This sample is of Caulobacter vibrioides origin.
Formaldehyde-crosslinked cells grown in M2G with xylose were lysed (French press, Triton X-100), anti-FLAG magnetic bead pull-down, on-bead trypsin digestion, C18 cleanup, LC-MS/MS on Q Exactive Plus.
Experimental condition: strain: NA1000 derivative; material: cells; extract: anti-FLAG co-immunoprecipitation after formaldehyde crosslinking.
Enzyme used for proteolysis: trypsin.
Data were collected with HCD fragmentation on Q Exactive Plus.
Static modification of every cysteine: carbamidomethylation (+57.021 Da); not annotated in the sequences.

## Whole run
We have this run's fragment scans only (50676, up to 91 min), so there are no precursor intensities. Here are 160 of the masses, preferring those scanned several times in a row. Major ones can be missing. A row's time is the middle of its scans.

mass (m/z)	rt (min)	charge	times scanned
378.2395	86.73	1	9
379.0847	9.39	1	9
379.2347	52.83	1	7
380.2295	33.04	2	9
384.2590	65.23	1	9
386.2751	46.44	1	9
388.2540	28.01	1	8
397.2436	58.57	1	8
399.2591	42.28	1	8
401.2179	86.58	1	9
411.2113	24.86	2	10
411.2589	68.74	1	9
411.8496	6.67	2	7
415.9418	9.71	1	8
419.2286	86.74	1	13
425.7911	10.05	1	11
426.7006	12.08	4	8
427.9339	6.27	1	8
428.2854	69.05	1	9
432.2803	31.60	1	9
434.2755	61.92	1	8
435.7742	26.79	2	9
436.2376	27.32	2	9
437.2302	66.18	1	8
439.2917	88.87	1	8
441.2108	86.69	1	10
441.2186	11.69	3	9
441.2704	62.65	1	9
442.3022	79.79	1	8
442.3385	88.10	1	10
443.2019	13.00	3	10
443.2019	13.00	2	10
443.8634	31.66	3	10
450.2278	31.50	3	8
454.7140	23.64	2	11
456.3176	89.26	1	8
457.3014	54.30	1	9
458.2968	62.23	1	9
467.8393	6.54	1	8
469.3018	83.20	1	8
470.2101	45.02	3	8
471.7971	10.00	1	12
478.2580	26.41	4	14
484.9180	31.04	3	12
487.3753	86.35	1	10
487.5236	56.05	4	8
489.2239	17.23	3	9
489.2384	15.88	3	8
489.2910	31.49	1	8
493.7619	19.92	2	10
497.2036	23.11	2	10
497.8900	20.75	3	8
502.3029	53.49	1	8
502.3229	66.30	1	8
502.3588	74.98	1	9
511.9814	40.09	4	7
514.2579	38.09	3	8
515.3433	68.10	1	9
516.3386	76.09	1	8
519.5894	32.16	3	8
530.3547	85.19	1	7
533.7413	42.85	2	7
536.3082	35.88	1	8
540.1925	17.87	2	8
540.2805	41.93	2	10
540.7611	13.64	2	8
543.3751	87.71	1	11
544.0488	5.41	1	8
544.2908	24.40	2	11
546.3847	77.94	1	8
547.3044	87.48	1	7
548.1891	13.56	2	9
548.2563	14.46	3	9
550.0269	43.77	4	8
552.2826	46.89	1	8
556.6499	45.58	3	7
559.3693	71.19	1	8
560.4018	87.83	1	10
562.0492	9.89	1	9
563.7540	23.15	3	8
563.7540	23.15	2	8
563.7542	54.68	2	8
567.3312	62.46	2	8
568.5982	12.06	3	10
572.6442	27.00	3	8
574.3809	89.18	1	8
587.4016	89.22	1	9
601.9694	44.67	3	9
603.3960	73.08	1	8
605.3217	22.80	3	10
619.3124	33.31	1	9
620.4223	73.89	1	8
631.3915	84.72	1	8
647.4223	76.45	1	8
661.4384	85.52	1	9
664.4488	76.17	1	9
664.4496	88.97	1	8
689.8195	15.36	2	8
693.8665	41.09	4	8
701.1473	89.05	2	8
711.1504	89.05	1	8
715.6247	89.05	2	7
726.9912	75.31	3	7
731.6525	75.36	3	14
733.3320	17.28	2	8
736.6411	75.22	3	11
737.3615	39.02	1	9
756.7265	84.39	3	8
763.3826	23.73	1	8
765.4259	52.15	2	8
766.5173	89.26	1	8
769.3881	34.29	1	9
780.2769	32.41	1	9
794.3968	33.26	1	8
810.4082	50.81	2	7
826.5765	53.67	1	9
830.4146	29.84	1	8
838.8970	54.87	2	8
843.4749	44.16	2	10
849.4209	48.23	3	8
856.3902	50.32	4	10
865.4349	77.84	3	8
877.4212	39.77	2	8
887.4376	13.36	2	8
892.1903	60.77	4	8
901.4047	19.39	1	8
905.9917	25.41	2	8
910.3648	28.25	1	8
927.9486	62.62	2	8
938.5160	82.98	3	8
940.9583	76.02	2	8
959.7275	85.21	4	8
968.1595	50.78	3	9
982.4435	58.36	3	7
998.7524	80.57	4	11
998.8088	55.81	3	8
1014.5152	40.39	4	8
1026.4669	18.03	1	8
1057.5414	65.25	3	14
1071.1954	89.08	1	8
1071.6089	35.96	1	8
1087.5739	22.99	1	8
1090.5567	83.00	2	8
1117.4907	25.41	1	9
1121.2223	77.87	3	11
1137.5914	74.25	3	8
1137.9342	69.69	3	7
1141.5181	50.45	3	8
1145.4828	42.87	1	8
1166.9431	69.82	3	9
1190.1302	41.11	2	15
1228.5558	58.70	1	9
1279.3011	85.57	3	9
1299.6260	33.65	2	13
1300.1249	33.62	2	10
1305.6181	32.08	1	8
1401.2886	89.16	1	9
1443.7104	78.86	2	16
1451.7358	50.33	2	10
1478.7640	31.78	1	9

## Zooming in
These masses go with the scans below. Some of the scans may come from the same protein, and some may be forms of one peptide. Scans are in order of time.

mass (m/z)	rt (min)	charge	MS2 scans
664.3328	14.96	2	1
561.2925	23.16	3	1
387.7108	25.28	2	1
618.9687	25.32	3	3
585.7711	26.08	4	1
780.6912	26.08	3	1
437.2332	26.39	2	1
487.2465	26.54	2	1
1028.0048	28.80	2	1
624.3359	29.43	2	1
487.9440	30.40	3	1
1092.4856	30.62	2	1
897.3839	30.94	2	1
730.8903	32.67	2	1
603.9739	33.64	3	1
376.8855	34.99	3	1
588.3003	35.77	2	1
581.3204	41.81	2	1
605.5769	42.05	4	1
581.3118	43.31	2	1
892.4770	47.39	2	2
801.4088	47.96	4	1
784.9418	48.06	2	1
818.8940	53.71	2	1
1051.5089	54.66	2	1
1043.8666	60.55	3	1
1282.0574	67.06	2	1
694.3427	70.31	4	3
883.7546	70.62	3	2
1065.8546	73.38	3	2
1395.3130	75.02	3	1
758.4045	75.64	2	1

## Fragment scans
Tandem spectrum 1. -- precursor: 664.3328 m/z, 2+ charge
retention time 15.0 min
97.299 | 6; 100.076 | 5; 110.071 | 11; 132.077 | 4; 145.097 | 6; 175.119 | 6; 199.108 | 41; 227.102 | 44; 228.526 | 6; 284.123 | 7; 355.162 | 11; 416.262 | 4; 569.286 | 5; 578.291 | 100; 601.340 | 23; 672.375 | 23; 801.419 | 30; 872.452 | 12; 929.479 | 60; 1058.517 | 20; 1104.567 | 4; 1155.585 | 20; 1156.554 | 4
Peptide: ATPEGAEAGQAGIR
Confidence: 99%
Protein: Protein-export protein SecB (secB, B8GW20)
Identified fragments: 175.119 y(1); 416.262 y(4); 601.340 y(6); 672.375 y(7); 801.419 y(8); 872.452 y(9); 929.479 y(10); 1058.517 y(11); 1155.585 y(12); 578.291 y(12)^2; 569.286 y(12)-18^2; 145.097 a(2); 199.108 TP internal; 227.102 PE internal; 284.123 PEG internal; 355.162 PEGA internal

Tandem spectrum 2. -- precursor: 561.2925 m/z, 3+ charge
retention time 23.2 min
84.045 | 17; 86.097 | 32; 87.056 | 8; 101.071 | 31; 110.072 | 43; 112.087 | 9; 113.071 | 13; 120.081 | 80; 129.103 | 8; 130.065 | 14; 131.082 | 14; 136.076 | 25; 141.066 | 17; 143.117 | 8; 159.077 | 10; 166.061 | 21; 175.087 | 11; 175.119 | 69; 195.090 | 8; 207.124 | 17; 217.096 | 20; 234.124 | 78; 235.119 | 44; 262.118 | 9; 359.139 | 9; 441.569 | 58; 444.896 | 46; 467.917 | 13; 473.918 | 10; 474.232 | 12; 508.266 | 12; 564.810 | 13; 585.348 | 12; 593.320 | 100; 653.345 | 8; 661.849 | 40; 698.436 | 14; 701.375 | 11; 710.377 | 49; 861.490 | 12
Peptide: GTQTQGTFYLQRPGK
Confidence: 90%
Close rivals: NFPHGLGQISRPSDR as its M+1 isotope (confidence 5%)
Protein: Outer-membrane lipoproteins carrier protein (CCNA_03820, A0A0H3CEG1)
Identified fragments (top candidate): 585.348 y(5); 698.436 y(6); 861.490 y(7); 159.077 b(2); 129.103 y(1)-18; 141.066 b(2)-18; 131.082 a(2); 84.045 imm(Q-17); 86.097 imm(L/I); 101.071 imm(Q); 112.087 imm(R-17); 120.081 imm(F); 136.076 imm(Y)

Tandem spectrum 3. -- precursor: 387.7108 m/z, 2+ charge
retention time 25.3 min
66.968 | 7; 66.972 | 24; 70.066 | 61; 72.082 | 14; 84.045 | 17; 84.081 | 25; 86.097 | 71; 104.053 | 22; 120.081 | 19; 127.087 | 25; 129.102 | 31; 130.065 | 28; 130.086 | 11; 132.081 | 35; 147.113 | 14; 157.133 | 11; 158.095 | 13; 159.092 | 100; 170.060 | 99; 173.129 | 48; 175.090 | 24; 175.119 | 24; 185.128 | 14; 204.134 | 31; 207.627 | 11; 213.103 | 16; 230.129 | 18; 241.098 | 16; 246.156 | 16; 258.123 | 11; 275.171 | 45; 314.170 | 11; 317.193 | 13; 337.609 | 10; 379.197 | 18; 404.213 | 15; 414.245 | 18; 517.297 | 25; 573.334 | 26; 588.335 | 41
Peptide: WALEAGK
Confidence: 99%
Protein: Alkaline phosphatase (CCNA_01636, A0A0H3C7W8)
Identified fragments: 147.113 y(1); 204.134 y(2); 275.171 y(3); 404.213 y(4); 517.297 y(5); 588.335 y(6); 258.123 b(2); 129.102 y(1)-18; 130.086 y(1)-17; 230.129 a(2); 379.197 precursor-17^2; 314.170 ALE internal; 84.045 imm(E-18); 84.081 imm(K-17); 86.097 imm(L/I); 159.092 imm(W)

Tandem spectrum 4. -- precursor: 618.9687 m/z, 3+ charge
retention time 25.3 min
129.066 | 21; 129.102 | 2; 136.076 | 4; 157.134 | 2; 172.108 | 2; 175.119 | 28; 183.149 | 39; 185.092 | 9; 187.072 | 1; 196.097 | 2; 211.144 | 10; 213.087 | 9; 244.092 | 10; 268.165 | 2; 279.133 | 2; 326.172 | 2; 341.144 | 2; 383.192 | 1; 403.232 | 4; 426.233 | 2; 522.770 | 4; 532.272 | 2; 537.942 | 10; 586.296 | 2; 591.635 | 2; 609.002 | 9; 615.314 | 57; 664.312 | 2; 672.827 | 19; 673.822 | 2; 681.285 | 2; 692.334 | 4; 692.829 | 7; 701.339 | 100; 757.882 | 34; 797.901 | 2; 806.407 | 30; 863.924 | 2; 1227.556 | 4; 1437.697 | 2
Peptide: no reliable match

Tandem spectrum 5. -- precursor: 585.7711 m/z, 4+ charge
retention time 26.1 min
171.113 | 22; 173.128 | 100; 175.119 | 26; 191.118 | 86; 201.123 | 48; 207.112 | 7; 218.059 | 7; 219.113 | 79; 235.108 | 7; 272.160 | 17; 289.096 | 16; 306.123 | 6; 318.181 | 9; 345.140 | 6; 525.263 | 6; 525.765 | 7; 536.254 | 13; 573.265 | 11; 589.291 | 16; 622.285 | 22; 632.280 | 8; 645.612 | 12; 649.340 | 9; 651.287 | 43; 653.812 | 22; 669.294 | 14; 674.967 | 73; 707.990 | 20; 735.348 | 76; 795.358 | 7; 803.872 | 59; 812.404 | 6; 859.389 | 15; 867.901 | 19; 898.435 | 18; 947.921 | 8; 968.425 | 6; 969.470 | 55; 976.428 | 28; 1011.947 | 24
Peptide: FAVAGCQHYEQGYYTAYRR
Confidence: 99%
Protein: Alkaline phosphatase (CCNA_01636, A0A0H3C7W8)
Identified fragments: 175.119 y(1); 525.263 y(8)^2; 589.291 y(9)^2; 653.812 y(10)^2; 735.348 y(11)^2; 803.872 y(12)^2; 536.254 y(12)^3; 867.901 y(13)^2; 947.921 y(14)^2; 632.280 y(14)^3; 976.428 y(15)^2; 651.287 y(15)^3; 1011.947 y(16)^2; 674.967 y(16)^3; 707.990 y(17)^3; 219.113 b(2); 318.181 b(3); 649.340 y(5)-17; 812.404 y(6)-17; 795.358 y(12)-17^2; 859.389 y(13)-17^2; 191.118 a(2); 171.113 AV internal; 207.112 AY-28 internal; 218.059 GC internal; 235.108 AY internal; 289.096 CQ internal; 525.765 y(8)^2 13C
Likely interfering peptide: TVAYISEQMK (2+, m/z 585.30): 201.123 b(2); 272.160 b(3); 622.285 y(5); 898.435 y(7); 969.470 y(8)

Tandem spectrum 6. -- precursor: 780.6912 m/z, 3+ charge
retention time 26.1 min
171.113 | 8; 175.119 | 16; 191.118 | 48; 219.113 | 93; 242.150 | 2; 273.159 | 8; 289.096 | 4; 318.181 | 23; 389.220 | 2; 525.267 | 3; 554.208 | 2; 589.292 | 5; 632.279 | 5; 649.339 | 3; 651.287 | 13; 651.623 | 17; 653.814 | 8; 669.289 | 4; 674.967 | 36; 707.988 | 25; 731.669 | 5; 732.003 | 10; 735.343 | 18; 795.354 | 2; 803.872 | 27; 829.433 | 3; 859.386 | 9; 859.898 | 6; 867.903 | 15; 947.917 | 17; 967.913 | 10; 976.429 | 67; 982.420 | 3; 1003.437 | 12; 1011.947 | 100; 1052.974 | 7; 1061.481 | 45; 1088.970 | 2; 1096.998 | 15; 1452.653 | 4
Same neutral mass as scan 5, in a different charge state and at about the same time. The peaks in common include scan 5's y(11)^2, y(12)^2, y(13)^2, y(14)^2, y(15)^2, y(16)^2, y(16)^3 and y(17)^3.
Peptide: FAVAGCQHYEQGYYTAYRR
Confidence: 99%
Protein: Alkaline phosphatase (CCNA_01636, A0A0H3C7W8)
Identified fragments: 175.119 y(1); 829.433 y(6); 525.267 y(8)^2; 589.292 y(9)^2; 653.814 y(10)^2; 735.343 y(11)^2; 803.872 y(12)^2; 867.903 y(13)^2; 947.917 y(14)^2; 976.429 y(15)^2; 1011.947 y(16)^2; 674.967 y(16)^3; 1061.481 y(17)^2; 707.988 y(17)^3; 1096.998 y(18)^2; 731.669 y(18)^3; 219.113 b(2); 318.181 b(3); 389.220 b(4); 649.339 y(5)-17; 1452.653 y(11)-17; 795.354 y(12)-17^2; 859.386 y(13)-17^2; 967.913 y(15)-17^2; 1003.437 y(16)-17^2; 1052.974 y(17)-17^2; 191.118 a(2); 171.113 AV internal; 242.150 AVA internal; 289.096 CQ internal; 732.003 y(18)^3 13C

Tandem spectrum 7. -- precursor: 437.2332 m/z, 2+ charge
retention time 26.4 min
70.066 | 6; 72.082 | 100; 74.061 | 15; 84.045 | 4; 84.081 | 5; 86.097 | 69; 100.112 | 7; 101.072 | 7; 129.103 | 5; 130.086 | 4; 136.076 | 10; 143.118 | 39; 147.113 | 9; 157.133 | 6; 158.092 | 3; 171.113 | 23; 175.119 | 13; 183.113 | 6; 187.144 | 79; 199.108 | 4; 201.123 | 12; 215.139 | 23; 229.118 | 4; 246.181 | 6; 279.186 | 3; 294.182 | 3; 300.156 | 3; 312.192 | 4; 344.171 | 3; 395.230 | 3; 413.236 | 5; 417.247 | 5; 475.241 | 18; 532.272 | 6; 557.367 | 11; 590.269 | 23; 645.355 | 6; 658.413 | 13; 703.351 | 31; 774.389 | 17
Peptide: VAIDNWR
Confidence: 99%
Protein: Glucose-6-phosphate 1-dehydrogenase (zwf, A0A0H3C940)
Identified fragments: 175.119 y(1); 475.241 y(3); 590.269 y(4); 703.351 y(5); 774.389 y(6); 171.113 b(2); 158.092 y(1)-17; 344.171 y(2)-17; 143.118 a(2); 201.123 ID-28 internal; 229.118 ID internal; 300.156 AID internal; 72.082 imm(V); 86.097 imm(L/I)

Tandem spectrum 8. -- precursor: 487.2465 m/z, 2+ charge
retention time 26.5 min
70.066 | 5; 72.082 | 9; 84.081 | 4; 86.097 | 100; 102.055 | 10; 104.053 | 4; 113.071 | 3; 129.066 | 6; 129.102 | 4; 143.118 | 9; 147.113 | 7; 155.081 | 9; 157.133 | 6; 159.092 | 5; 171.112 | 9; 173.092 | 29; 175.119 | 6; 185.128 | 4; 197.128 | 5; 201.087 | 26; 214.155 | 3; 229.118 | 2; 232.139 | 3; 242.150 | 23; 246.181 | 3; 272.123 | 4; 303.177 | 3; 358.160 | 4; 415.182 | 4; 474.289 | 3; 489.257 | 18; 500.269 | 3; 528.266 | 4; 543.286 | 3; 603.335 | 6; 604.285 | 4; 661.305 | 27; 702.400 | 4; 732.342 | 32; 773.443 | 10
Peptide: AGLAGDWAGR
Confidence: 99%
Protein: DUF885 domain-containing protein (CCNA_02093, A0A0H3C9R8)
Identified fragments: 175.119 y(1); 232.139 y(2); 303.177 y(3); 489.257 y(4); 604.285 y(5); 661.305 y(6); 732.342 y(7); 129.066 b(2); 242.150 b(3); 358.160 y(7)-17^2; 214.155 a(3); 143.118 GL-28 internal; 157.133 LA-28 internal; 171.112 GL internal; 185.128 LA internal; 86.097 imm(L/I); 159.092 imm(W)
Likely interfering peptide: AEAVEDLVK (2+, m/z 487.26): 147.113 y(1); 201.087 b(2); 246.181 y(2); 272.123 b(3); 474.289 y(4); 603.335 y(5); 702.400 y(6); 773.443 y(7)

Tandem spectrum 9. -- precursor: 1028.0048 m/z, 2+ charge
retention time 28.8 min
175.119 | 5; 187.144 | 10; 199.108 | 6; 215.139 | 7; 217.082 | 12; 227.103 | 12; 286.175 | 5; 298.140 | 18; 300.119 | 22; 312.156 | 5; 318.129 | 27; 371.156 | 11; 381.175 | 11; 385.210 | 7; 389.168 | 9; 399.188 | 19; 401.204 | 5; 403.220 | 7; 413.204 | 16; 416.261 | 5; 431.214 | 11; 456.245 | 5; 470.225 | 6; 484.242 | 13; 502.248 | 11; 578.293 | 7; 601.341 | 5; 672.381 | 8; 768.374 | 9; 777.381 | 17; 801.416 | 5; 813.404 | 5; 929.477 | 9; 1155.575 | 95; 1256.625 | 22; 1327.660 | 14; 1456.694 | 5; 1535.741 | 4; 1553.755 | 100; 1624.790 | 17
Compared with scan 1, this peptide measures about 727.34 Da heavier. Recurring here: that scan's y(1), y(4), y(6), y(7), y(8), y(10), y(12) and y(12)^2.
Peptide: TDTIAPEATPEGAEAGQAGIR
Confidence: 99%
Protein: Protein-export protein SecB (secB, B8GW20)
Identified fragments: 175.119 y(1); 416.261 y(4); 601.341 y(6); 672.381 y(7); 801.416 y(8); 929.477 y(10); 1155.575 y(12); 578.293 y(12)^2; 1256.625 y(13); 1327.660 y(14); 1456.694 y(15); 1553.755 y(16); 777.381 y(16)^2; 1624.790 y(17); 217.082 b(2); 318.129 b(3); 431.214 b(4); 502.248 b(5); 1535.741 y(16)-18; 768.374 y(16)-18^2; 300.119 b(3)-18; 413.204 b(4)-18; 484.242 b(5)-18; 403.220 a(4); 187.144 TI-28 internal; 199.108 TP internal; 215.139 TI internal; 227.103 PE internal; 286.175 TIA internal; 298.140 APE internal; 399.188 PEAT internal; 401.204 DTIA internal

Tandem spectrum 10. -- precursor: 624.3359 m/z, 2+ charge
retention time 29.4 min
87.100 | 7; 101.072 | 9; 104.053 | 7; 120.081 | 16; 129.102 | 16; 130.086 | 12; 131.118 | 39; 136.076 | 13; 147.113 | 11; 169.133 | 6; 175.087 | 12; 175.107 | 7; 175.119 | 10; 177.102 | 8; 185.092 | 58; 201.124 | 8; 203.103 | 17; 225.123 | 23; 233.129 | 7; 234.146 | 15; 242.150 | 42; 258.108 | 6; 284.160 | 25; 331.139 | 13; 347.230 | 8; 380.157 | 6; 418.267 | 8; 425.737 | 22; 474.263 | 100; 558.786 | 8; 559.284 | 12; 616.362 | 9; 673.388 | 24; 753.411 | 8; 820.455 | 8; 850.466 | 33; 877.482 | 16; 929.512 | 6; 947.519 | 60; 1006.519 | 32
Peptide: IQEGFGPTAISK
Confidence: 99%
Protein: JmjC domain-containing protein (CCNA_02359, A0A0H3CBW1)
Identified fragments: 147.113 y(1); 234.146 y(2); 347.230 y(3); 418.267 y(4); 616.362 y(6); 673.388 y(7); 820.455 y(8); 877.482 y(9); 1006.519 y(10); 242.150 b(2); 129.102 y(1)-18; 130.086 y(1)-17; 558.786 y(11)-18^2; 559.284 y(11)-17^2; 225.123 b(2)-17; 101.072 imm(Q); 120.081 imm(F)

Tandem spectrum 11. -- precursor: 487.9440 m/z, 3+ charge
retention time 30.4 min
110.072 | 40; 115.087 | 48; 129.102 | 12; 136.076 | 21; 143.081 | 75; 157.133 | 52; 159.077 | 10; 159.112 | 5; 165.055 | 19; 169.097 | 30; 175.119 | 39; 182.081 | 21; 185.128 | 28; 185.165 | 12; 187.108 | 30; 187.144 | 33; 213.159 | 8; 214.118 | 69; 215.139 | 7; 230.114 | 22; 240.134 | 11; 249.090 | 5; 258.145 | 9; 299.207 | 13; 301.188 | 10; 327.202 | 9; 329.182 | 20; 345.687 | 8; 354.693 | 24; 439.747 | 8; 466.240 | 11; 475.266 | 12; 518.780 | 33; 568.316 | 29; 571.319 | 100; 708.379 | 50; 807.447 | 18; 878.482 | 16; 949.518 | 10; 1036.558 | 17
Peptide: AAAIVSAAVHPALDR
Confidence: 99%
Protein: DUF885 domain-containing protein (CCNA_02093, A0A0H3C9R8)
Identified fragments: 175.119 y(1); 571.319 y(5); 708.379 y(6); 354.693 y(6)^2; 807.447 y(7); 878.482 y(8); 439.747 y(8)^2; 949.518 y(9); 475.266 y(9)^2; 1036.558 y(10); 518.780 y(10)^2; 568.316 y(11)^2; 143.081 b(2); 214.118 b(3); 327.202 b(4); 345.687 y(6)-18^2; 115.087 a(2); 299.207 a(4); 157.133 AI-28 internal; 159.077 SA internal; 159.112 VS-28 internal; 169.097 PA internal; 185.128 AI internal; 185.165 IV-28 internal; 187.108 VS internal; 213.159 IV internal; 230.114 SAA internal; 240.134 VSA-18 internal; 258.145 VSA internal; 329.182 VSAA internal; 110.072 imm(H)

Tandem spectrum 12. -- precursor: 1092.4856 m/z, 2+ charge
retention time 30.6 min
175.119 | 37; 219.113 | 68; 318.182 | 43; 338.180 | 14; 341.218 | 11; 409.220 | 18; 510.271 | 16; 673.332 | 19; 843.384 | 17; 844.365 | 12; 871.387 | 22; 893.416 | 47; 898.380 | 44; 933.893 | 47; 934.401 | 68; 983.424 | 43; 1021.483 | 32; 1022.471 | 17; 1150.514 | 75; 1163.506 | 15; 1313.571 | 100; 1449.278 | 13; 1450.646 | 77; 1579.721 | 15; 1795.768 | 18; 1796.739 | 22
Compared with scan 6, this peptide measures about 156.10 Da lighter. Recurring here: that scan's b(2), b(3) and y(1). Shifted by that mass, divided by the ion's charge: scan 6's y(6) to 673.332 (y(5) here), y(15)^2 to 898.380 (y(14)^2 here), y(16)^2 to 933.893 (y(15)^2 here), y(17)^2 to 983.424 (y(16)^2 here).
Peptide: FAVAGCQHYEQGYYTAYR
Confidence: 99%
Protein: Alkaline phosphatase (CCNA_01636, A0A0H3C7W8)
Identified fragments: 175.119 y(1); 338.180 y(2); 409.220 y(3); 510.271 y(4); 673.332 y(5); 893.416 y(7); 1021.483 y(8); 1150.514 y(9); 1313.571 y(10); 1450.646 y(11); 1795.768 y(14); 898.380 y(14)^2; 933.893 y(15)^2; 983.424 y(16)^2; 219.113 b(2); 318.182 b(3); 871.387 b(8); 1163.506 b(10); 934.401 y(15)^2 13C

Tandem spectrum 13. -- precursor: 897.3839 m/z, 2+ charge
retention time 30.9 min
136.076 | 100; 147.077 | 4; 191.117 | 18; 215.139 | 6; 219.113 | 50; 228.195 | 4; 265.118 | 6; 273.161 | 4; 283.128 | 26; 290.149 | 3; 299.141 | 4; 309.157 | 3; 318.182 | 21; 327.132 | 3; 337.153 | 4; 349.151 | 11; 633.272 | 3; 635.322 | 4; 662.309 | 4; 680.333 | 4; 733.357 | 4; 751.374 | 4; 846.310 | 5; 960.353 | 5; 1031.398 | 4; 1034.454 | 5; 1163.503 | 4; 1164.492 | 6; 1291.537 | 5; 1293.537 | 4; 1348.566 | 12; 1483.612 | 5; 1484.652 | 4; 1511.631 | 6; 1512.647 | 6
Compared with scan 12, this peptide measures about 390.20 Da lighter. The peaks in common include scan 12's b(2), b(3) and b(10). Moved by the same mass: scan 12's y(5) to 283.128 (y(2) here).
Peptide: FAVAGCQHYEQGYYT
Confidence: 99%
Protein: Alkaline phosphatase (CCNA_01636, A0A0H3C7W8)
Identified fragments: 283.128 y(2); 219.113 b(2); 318.182 b(3); 1034.454 b(9); 1163.503 b(10); 1291.537 b(11); 1348.566 b(12); 1511.631 b(13); 265.118 y(2)-18; 191.117 a(2); 299.141 YY-28 internal; 327.132 YY internal; 349.151 QGY internal; 136.076 imm(Y); 1512.647 b(13) 13C

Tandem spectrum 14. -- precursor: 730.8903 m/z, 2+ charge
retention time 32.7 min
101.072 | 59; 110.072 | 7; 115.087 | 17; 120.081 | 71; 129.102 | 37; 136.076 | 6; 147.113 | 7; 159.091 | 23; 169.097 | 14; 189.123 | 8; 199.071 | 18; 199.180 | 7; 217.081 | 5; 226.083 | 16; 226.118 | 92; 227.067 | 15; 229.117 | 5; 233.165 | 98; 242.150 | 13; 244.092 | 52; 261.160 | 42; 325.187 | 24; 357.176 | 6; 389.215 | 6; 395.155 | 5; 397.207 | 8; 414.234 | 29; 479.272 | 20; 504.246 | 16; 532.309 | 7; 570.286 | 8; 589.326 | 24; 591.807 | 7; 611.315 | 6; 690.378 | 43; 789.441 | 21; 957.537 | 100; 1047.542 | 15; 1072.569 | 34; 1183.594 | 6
Peptide: FLQDPAVTGGQLSK
Confidence: 99%
Protein: PDZ domain trypsin-like serine protease (CCNA_03396, A0A0H3CET4)
Identified fragments: 147.113 y(1); 532.309 y(5); 589.326 y(6); 690.378 y(7); 789.441 y(8); 957.537 y(10); 479.272 y(10)^2; 1072.569 y(11); 261.160 b(2); 389.215 b(3); 504.246 b(4); 129.102 y(1)-18; 1183.594 y(12)-17; 591.807 y(12)-18^2; 233.165 a(2); 169.097 PA internal; 242.150 LQ internal; 244.092 QD internal; 357.176 LQD internal; 101.072 imm(Q); 120.081 imm(F)

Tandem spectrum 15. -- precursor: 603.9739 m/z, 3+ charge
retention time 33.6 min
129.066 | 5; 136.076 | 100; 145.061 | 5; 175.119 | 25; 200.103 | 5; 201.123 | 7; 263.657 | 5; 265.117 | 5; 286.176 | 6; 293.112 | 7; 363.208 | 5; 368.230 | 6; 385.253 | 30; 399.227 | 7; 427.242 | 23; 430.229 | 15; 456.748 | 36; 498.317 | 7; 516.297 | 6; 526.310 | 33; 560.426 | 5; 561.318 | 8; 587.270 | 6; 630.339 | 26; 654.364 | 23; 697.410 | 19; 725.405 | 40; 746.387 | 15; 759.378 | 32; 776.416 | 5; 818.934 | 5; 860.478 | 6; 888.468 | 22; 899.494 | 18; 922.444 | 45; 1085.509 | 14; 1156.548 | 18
Peptide: RQAAVQAYYENMPLR
Confidence: 99%
Protein: Alkaline phosphatase (CCNA_01636, A0A0H3C7W8)
Identified fragments: 175.119 y(1); 385.253 y(3); 516.297 y(4); 630.339 y(5); 759.378 y(6); 922.444 y(7); 1085.509 y(8); 1156.548 y(9); 427.242 b(4); 526.310 b(5); 263.657 b(5)^2; 654.364 b(6); 725.405 b(7); 363.208 b(7)^2; 888.468 b(8); 368.230 y(3)-17; 498.317 a(5); 697.410 a(7); 860.478 a(8); 200.103 QA internal; 265.117 YE-28 internal; 293.112 YE internal; 136.076 imm(Y)

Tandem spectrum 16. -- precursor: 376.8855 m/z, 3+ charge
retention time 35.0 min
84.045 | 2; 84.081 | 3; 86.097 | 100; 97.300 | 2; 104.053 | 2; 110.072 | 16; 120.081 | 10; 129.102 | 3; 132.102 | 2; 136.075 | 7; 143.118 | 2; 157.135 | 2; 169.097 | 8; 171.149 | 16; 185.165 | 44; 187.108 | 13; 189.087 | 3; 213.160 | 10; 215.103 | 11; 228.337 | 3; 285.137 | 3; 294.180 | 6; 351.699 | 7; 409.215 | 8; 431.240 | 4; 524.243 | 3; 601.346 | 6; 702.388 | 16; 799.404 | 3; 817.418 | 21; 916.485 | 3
Peptide: LVVDTGLHFK
Confidence: 99%
Protein: DUF885 domain-containing protein (CCNA_02093, A0A0H3C9R8)
Identified fragments: 294.180 y(2); 431.240 y(3); 601.346 y(5); 702.388 y(6); 351.699 y(6)^2; 817.418 y(7); 409.215 y(7)^2; 916.485 y(8); 213.160 b(2); 129.102 y(1)-18; 799.404 y(7)-18; 185.165 a(2); 187.108 VD-28 internal; 215.103 VD internal; 84.081 imm(K-17); 86.097 imm(L/I); 110.072 imm(H); 120.081 imm(F)

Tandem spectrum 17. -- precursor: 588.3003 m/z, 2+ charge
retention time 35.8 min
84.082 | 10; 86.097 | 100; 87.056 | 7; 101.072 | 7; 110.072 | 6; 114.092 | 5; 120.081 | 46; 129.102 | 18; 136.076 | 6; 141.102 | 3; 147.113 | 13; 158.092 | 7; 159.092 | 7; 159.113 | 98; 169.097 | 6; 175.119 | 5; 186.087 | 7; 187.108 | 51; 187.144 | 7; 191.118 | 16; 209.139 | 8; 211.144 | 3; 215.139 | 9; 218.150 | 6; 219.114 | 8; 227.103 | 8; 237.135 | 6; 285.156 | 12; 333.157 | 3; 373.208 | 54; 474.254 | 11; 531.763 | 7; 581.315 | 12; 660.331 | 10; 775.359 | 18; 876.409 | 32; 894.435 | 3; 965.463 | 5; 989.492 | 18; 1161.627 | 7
Peptide: SVITDWTPEK
Confidence: 99%
Protein: JmjC domain-containing protein (CCNA_02359, A0A0H3CBW1)
Identified fragments: 147.113 y(1); 373.208 y(3); 474.254 y(4); 660.331 y(5); 775.359 y(6); 876.409 y(7); 989.492 y(8); 187.108 b(2); 129.102 y(1)-18; 169.097 b(2)-18; 159.113 a(2); 187.144 IT-28 internal; 215.139 IT internal; 227.103 PE internal; 84.082 imm(K-17); 86.097 imm(L/I); 159.092 imm(W)

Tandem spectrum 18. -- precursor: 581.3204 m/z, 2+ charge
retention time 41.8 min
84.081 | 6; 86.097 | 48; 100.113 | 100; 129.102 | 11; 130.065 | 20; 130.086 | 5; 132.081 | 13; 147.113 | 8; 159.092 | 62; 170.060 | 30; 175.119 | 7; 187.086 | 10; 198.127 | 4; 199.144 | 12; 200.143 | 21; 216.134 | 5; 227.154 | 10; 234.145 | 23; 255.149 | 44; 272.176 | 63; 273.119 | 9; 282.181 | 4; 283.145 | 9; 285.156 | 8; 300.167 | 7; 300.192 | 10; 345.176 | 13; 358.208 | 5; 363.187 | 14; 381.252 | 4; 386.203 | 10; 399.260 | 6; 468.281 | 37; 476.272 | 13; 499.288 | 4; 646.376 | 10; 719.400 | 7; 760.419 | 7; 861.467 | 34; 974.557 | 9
Peptide: WLTNGLIESK as its M+1 isotope
Confidence: 99%
Protein: Alkaline phosphatase (CCNA_01636, A0A0H3C7W8)
Identified fragments: 147.113 y(1); 234.145 y(2); 363.187 y(3); 476.272 y(4); 646.376 y(6); 760.419 y(7); 861.467 y(8); 974.557 y(9); 300.167 b(2); 129.102 y(1)-18; 130.086 y(1)-17; 216.134 y(2)-18; 345.176 y(3)-18; 272.176 a(2); 273.119 TNG internal; 285.156 NGL internal; 386.203 LTNG internal; 84.081 imm(K-17); 86.097 imm(L/I); 159.092 imm(W)

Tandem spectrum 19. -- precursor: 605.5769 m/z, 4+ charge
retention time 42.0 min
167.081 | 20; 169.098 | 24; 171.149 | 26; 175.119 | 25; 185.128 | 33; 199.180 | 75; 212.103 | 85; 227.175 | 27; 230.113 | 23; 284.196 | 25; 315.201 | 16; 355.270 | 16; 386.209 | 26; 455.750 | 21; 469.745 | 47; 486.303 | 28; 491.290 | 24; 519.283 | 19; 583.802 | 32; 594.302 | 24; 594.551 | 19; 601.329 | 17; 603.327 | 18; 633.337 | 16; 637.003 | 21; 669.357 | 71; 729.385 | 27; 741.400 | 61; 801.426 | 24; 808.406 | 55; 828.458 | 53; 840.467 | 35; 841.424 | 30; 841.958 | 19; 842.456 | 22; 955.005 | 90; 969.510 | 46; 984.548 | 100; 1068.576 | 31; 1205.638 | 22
Peptide: GTAIAPPELGHAVHVEVGGLQPNR
Confidence: 90%
Protein: Alkaline phosphatase (CCNA_01636, A0A0H3C7W8)
Identified fragments: 175.119 y(1); 741.400 y(7); 840.467 y(8); 969.510 y(9); 1068.576 y(10); 1205.638 y(11); 603.327 y(11)^2; 841.958 y(16)^2; 955.005 y(18)^2; 637.003 y(18)^3; 669.357 y(19)^3; 230.113 b(3); 212.103 b(3)-18; 169.098 AP internal; 185.128 AI internal; 842.456 y(16)^2 13C

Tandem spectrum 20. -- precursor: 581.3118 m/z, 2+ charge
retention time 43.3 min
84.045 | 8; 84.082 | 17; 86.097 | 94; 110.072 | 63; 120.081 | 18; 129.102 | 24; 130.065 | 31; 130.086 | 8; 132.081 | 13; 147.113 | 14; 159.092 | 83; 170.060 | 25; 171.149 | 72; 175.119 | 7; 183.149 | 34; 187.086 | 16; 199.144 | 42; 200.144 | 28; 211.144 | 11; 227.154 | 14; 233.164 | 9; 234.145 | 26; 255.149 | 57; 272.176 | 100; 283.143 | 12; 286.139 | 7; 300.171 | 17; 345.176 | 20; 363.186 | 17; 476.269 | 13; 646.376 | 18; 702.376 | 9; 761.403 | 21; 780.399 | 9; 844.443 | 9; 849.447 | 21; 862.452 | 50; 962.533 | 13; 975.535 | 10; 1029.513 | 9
Peptide: WLTN[Deamidated]GLIESK
Confidence: 99%
Protein: Alkaline phosphatase (CCNA_01636, A0A0H3C7W8)
Identified fragments: 147.113 y(1); 234.145 y(2); 363.186 y(3); 476.269 y(4); 646.376 y(6); 761.403 y(7); 862.452 y(8); 975.535 y(9); 300.171 b(2); 129.102 y(1)-18; 130.086 y(1)-17; 345.176 y(3)-18; 844.443 y(8)-18; 272.176 a(2); 286.139 N[Deamidated]GL internal; 84.045 imm(E-18); 84.082 imm(K-17); 86.097 imm(L/I); 159.092 imm(W)

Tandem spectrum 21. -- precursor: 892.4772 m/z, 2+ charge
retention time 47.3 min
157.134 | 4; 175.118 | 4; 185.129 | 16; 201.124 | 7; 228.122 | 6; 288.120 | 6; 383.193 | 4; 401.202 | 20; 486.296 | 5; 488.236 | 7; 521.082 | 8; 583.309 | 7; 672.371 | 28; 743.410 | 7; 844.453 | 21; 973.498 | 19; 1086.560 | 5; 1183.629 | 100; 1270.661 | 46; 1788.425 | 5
Peptide: LATDLSPLETAPASIER
Confidence: 99%
Protein: PDZ domain trypsin-like serine protease (CCNA_03396, A0A0H3CET4)
Identified fragments: 175.118 y(1); 672.371 y(6); 743.410 y(7); 844.453 y(8); 973.498 y(9); 1183.629 y(11); 1270.661 y(12); 185.129 b(2); 401.202 b(4); 383.193 b(4)-18; 583.309 b(6)-18; 157.134 a(2); 201.124 LS internal; 288.120 ATD internal

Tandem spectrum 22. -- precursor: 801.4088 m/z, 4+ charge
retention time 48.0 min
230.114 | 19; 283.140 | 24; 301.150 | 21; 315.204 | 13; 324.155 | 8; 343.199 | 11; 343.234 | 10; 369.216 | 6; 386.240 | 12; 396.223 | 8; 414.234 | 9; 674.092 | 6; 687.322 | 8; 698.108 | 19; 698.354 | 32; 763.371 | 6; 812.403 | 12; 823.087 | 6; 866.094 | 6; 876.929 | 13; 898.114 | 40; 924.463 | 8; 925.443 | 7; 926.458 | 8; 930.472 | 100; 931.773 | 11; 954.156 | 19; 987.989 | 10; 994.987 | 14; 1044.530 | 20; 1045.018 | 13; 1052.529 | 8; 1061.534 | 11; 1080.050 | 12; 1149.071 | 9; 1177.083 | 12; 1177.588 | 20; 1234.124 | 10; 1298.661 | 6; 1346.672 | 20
Against scan 19, the neutral mass is about 783.33 Da heavier. Recurring here: scan 19's b(3). Moved by the same mass, divided by the ion's charge: that scan's y(11)^2 to 994.987 (y(16)^2 here), y(18)^2 to 1346.672 (y(23)^2 here), y(18)^3 to 898.114 (y(23)^3 here), y(19)^3 to 930.472 (y(24)^3 here).
Peptide: GTAIAPPELGHAVHVEVGGLQPNRDYWYR
Confidence: 90%
Protein: Alkaline phosphatase (CCNA_01636, A0A0H3C7W8)
Identified fragments: 687.322 y(4); 812.403 y(13)^2; 876.929 y(14)^2; 926.458 y(15)^2; 994.987 y(16)^2; 1080.050 y(18)^2; 1177.083 y(20)^2; 1346.672 y(23)^2; 898.114 y(23)^3; 930.472 y(24)^3; 954.156 y(25)^3; 230.114 b(3); 343.199 b(4); 414.234 b(5); 1044.530 b(11); 396.223 b(5)-18; 315.204 a(4); 386.240 a(5); 324.155 PPE internal; 1177.588 y(20)^2 13C

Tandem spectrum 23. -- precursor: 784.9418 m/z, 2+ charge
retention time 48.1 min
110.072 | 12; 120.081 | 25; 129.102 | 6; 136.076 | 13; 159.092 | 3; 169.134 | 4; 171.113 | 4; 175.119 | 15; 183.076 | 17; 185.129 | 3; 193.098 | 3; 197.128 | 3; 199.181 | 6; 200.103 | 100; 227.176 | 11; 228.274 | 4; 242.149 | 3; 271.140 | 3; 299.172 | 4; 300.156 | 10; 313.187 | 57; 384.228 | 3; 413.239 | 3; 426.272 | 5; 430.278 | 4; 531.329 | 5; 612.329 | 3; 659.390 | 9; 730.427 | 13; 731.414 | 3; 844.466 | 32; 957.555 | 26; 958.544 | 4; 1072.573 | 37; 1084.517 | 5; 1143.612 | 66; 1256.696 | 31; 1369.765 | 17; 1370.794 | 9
Peptide: AQLLADLNAQTAAIR
Confidence: 99%
Protein: DUF885 domain-containing protein (CCNA_02093, A0A0H3C9R8)
Identified fragments: 175.119 y(1); 430.278 y(4); 531.329 y(5); 659.390 y(6); 730.427 y(7); 844.466 y(8); 957.555 y(9); 1072.573 y(10); 1143.612 y(11); 1256.696 y(12); 1369.765 y(13); 200.103 b(2); 313.187 b(3); 426.272 b(4); 612.329 b(6); 183.076 b(2)-17; 185.129 LA internal; 199.181 LL-28 internal; 227.176 LL internal; 242.149 QL internal; 299.172 LNA internal; 300.156 LAD internal; 413.239 LLAD internal

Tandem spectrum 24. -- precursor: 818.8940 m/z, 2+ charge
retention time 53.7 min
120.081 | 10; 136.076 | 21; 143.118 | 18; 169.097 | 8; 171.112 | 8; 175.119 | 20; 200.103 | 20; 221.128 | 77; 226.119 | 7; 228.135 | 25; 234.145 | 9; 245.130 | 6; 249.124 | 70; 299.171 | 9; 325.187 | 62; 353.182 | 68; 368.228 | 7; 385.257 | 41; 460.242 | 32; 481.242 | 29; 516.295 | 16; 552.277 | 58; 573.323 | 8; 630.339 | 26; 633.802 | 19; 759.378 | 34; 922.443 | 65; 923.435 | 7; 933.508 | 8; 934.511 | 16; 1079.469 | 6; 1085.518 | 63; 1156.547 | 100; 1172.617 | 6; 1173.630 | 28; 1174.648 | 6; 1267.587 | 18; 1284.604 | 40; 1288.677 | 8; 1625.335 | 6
Compared with scan 15, the neutral mass is about 173.13 Da lighter. The peaks in common include scan 15's y(1), y(3), y(4), y(5), y(6), y(7), y(8) and y(9). Shifted by that mass: scan 15's b(5) to 353.182 (b(4) here), b(6) to 481.242 (b(5) here), b(7) to 552.277 (b(6) here).
Peptide: [Gln->pyro-Glu]-QAAVQAYYENMPLR
Confidence: 99%
Protein: Alkaline phosphatase (CCNA_01636, A0A0H3C7W8)
Identified fragments: 175.119 y(1); 385.257 y(3); 516.295 y(4); 630.339 y(5); 759.378 y(6); 922.443 y(7); 1085.518 y(8); 1156.547 y(9); 1284.604 y(10); 353.182 b(4); 481.242 b(5); 552.277 b(6); 368.228 y(3)-17; 1267.587 y(10)-17; 633.802 y(10)-18^2; 226.119 a(3); 325.187 a(4); 143.118 AV-28 internal; 171.112 AV internal; 200.103 QA internal; 228.135 VQ internal; 299.171 AVQ internal; 136.076 imm(Y)

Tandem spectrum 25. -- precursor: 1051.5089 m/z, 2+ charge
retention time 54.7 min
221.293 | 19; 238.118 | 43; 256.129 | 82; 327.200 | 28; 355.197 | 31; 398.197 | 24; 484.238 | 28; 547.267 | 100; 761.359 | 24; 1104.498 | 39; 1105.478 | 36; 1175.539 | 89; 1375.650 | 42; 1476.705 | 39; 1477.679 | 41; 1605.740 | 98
Peptide: AAPSAVETSLADLDVDGMSPR
Confidence: 90%
Protein: DNA mismatch repair protein MutS (mutS, Q9AC54)
Identified fragments: 547.267 y(5); 761.359 y(7); 1104.498 y(10); 1175.539 y(11); 1375.650 y(13); 1476.705 y(14); 1605.740 y(15); 398.197 b(5); 238.118 APS-18 internal; 256.129 APS internal; 355.197 PSAV internal; 484.238 PSAVE internal

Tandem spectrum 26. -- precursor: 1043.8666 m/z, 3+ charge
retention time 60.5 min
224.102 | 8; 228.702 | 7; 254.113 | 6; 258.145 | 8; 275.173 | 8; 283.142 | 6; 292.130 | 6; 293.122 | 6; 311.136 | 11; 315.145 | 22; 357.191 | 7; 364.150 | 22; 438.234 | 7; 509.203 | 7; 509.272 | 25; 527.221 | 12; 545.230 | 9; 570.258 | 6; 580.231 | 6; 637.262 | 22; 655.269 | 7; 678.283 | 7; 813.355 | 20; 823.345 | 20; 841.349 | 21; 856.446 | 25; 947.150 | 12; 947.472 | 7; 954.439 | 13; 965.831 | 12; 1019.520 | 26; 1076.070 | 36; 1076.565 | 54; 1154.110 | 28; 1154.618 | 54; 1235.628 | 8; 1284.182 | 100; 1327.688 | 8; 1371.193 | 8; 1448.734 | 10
Peptide: none found

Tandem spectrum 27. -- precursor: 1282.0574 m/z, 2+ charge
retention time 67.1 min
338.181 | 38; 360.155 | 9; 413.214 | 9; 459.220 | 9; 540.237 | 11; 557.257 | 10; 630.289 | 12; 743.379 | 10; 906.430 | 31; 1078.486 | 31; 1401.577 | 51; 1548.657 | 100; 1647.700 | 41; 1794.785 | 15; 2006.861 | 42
Peptide: LAEENPDFVFCYGDYIYEYR
Confidence: 99%
Protein: Alkaline phosphatase (CCNA_01636, A0A0H3C7W8)
Identified fragments: 338.181 y(2); 630.289 y(4); 743.379 y(5); 906.430 y(6); 1078.486 y(8); 1401.577 y(10); 1548.657 y(11); 1647.700 y(12); 1794.785 y(13); 2006.861 y(15); 557.257 b(5); 540.237 b(5)-17; 360.155 PDF internal

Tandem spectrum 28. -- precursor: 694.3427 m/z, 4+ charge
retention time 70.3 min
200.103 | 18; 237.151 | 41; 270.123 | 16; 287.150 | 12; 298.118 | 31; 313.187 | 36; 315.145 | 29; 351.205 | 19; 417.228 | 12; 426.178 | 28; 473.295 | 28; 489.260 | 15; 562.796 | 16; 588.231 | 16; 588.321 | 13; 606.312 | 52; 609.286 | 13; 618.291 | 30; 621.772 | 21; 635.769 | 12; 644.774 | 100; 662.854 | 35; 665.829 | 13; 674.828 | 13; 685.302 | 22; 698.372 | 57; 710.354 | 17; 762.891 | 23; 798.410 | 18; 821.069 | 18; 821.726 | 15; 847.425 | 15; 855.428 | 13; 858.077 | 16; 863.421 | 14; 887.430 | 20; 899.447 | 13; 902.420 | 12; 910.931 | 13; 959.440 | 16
Peptide: no reliable match

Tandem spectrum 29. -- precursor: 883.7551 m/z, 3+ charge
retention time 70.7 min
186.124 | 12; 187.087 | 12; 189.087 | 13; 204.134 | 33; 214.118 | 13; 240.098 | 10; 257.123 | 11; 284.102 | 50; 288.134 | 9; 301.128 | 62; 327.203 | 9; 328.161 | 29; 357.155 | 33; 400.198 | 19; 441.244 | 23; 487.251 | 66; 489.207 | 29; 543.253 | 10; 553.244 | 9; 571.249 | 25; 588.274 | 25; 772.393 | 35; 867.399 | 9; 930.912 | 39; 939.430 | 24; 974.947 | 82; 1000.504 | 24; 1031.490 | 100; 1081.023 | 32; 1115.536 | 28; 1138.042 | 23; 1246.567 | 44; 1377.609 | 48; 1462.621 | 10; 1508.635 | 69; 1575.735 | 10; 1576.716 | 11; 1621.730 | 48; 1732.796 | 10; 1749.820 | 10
Peptide: STWNVLAQQIMMMDLDREPGEGK
Confidence: 99%
Protein: Alkaline phosphatase (CCNA_01636, A0A0H3C7W8)
Identified fragments: 204.134 y(2); 487.251 y(5); 1000.504 y(9); 1115.536 y(10); 1246.567 y(11); 1377.609 y(12); 1508.635 y(13); 1621.730 y(14); 939.430 y(16)^2; 974.947 y(17)^2; 1031.490 y(18)^2; 1081.023 y(19)^2; 1138.042 y(20)^2; 189.087 b(2); 489.207 b(4); 588.274 b(5); 772.393 b(7); 186.124 y(2)-18; 187.087 y(4)-17^2; 930.912 y(16)-17^2; 357.155 b(3)-18; 571.249 b(5)-17; 214.118 NV internal; 257.123 QQ internal; 288.134 TW internal; 301.128 WN internal; 327.203 NVL internal; 328.161 AQQ internal; 400.198 WNV internal; 441.244 LAQQ internal

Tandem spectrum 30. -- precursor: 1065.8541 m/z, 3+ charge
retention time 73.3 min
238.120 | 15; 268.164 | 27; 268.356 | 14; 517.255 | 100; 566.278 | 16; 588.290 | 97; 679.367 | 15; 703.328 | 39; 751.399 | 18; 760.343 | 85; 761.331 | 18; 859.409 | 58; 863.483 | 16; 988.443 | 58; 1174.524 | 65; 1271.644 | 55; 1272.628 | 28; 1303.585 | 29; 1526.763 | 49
Peptide: LAPEPLEIGYGMPSAPVAVEWEVGDAPNMR
Confidence: 90%
Protein: Alkaline phosphatase (CCNA_01636, A0A0H3C7W8)
Identified fragments: 517.255 y(4); 588.290 y(5); 703.328 y(6); 760.343 y(7); 859.409 y(8); 988.443 y(9); 1174.524 y(10); 1303.585 y(11); 863.483 b(8); 1271.644 b(12); 1526.763 b(15); 268.164 APV internal; 566.278 PEPLE internal; 679.367 PEPLEI internal

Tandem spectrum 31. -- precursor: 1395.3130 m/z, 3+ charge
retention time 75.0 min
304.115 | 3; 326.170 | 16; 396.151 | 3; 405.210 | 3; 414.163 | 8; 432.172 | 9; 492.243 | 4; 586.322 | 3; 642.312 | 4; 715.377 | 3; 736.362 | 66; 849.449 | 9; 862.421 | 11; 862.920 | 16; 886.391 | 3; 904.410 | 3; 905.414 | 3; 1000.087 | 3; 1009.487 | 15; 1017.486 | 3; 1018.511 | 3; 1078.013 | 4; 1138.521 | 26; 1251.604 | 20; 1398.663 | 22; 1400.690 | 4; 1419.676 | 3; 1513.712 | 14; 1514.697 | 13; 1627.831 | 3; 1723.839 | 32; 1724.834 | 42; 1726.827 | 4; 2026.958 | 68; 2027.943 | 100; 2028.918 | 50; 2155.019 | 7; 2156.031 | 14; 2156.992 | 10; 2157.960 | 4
Peptide: unidentified

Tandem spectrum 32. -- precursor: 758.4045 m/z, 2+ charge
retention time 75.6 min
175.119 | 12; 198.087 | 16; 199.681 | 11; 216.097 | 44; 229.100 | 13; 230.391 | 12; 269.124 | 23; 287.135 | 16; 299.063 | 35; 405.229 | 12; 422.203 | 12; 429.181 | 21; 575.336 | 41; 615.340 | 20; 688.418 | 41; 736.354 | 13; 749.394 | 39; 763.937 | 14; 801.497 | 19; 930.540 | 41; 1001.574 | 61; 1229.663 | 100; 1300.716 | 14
Peptide: QSAPMAEILGLMVR
Confidence: 99%
Protein: Cobaltochelatase subunit CobT (CCNA_00708, A0A0H3C7M1)
Identified fragments: 175.119 y(1); 405.229 y(3); 575.336 y(5); 688.418 y(6); 801.497 y(7); 930.540 y(8); 1001.574 y(9); 1229.663 y(11); 615.340 y(11)^2; 1300.716 y(12); 216.097 b(2); 287.135 b(3); 198.087 b(2)-18; 269.124 b(3)-18; 749.394 precursor-18^2; 229.100 PM internal; 429.181 PMAE internal

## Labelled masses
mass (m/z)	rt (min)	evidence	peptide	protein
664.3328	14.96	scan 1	ATPEGAEAGQAGIR	secB
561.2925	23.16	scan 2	GTQTQGTFYLQRPGK	Outer-membrane lipoproteins carrier protein (A0A0H3CEG1)
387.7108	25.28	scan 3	WALEAGK	Alkaline phosphatase (A0A0H3C7W8)
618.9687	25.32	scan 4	not assigned	-
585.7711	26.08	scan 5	FAVAGCQHYEQGYYTAYRR	Alkaline phosphatase (A0A0H3C7W8)
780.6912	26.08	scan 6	FAVAGCQHYEQGYYTAYRR	Alkaline phosphatase (A0A0H3C7W8)
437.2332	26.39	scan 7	VAIDNWR	zwf
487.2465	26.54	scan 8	AGLAGDWAGR	DUF885 domain-containing protein (A0A0H3C9R8)
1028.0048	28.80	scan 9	TDTIAPEATPEGAEAGQAGIR	secB
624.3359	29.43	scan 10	IQEGFGPTAISK	JmjC domain-containing protein (A0A0H3CBW1)
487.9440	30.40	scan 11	AAAIVSAAVHPALDR	DUF885 domain-containing protein (A0A0H3C9R8)
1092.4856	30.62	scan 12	FAVAGCQHYEQGYYTAYR	Alkaline phosphatase (A0A0H3C7W8)
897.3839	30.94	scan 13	FAVAGCQHYEQGYYT	Alkaline phosphatase (A0A0H3C7W8)
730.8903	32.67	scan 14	FLQDPAVTGGQLSK	PDZ domain trypsin-like serine protease (A0A0H3CET4)
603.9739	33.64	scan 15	RQAAVQAYYENMPLR	Alkaline phosphatase (A0A0H3C7W8)
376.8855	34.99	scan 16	LVVDTGLHFK	DUF885 domain-containing protein (A0A0H3C9R8)
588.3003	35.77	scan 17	SVITDWTPEK	JmjC domain-containing protein (A0A0H3CBW1)
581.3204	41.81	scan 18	WLTNGLIESK as its M+1 isotope	Alkaline phosphatase (A0A0H3C7W8)
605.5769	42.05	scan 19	GTAIAPPELGHAVHVEVGGLQPNR	Alkaline phosphatase (A0A0H3C7W8)
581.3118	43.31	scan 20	WLTN[Deamidated]GLIESK	Alkaline phosphatase (A0A0H3C7W8)
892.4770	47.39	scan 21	LATDLSPLETAPASIER	PDZ domain trypsin-like serine protease (A0A0H3CET4)
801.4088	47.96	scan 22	GTAIAPPELGHAVHVEVGGLQPNRDYWYR	Alkaline phosphatase (A0A0H3C7W8)
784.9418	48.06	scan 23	AQLLADLNAQTAAIR	DUF885 domain-containing protein (A0A0H3C9R8)
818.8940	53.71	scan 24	[Gln->pyro-Glu]-QAAVQAYYENMPLR	Alkaline phosphatase (A0A0H3C7W8)
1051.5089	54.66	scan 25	AAPSAVETSLADLDVDGMSPR	mutS
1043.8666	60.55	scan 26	not assigned	-
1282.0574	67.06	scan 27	LAEENPDFVFCYGDYIYEYR	Alkaline phosphatase (A0A0H3C7W8)
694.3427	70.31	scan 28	not assigned	-
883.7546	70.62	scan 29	STWNVLAQQIMMMDLDREPGEGK	Alkaline phosphatase (A0A0H3C7W8)
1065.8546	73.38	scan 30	LAPEPLEIGYGMPSAPVAVEWEVGDAPNMR	Alkaline phosphatase (A0A0H3C7W8)
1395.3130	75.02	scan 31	not assigned	-
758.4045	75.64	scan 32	QSAPMAEILGLMVR	Cobaltochelatase subunit CobT (A0A0H3C7M1)

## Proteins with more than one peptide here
- Scans 1 and 9: 2 peptides of Protein-export protein SecB (secB, B8GW20). These scans cover residues 2-22 of its 163 residues.
- Scans 3, 5, 6, 12, 13, 15, 18, 19, 20, 22, 24, 27, 29 and 30: 12 peptides of Alkaline phosphatase (CCNA_01636, A0A0H3C7W8). These scans cover residues 66-95, 101-129, 157-195, 277-291, 354-386 and 516-522 of its 528 residues.
- Scans 8, 11, 16 and 23: 4 peptides of DUF885 domain-containing protein (CCNA_02093, A0A0H3C9R8). These scans cover residues 243-267, 364-378 and 516-525 of its 615 residues.
- Scans 10 and 17: 2 peptides of JmjC domain-containing protein (CCNA_02359, A0A0H3CBW1). These scans cover residues 39-48 and 293-304 of its 344 residues.
- Scans 14 and 21: 2 peptides of PDZ domain trypsin-like serine protease (CCNA_03396, A0A0H3CET4). These scans cover residues 80-93 and 172-188 of its 574 residues.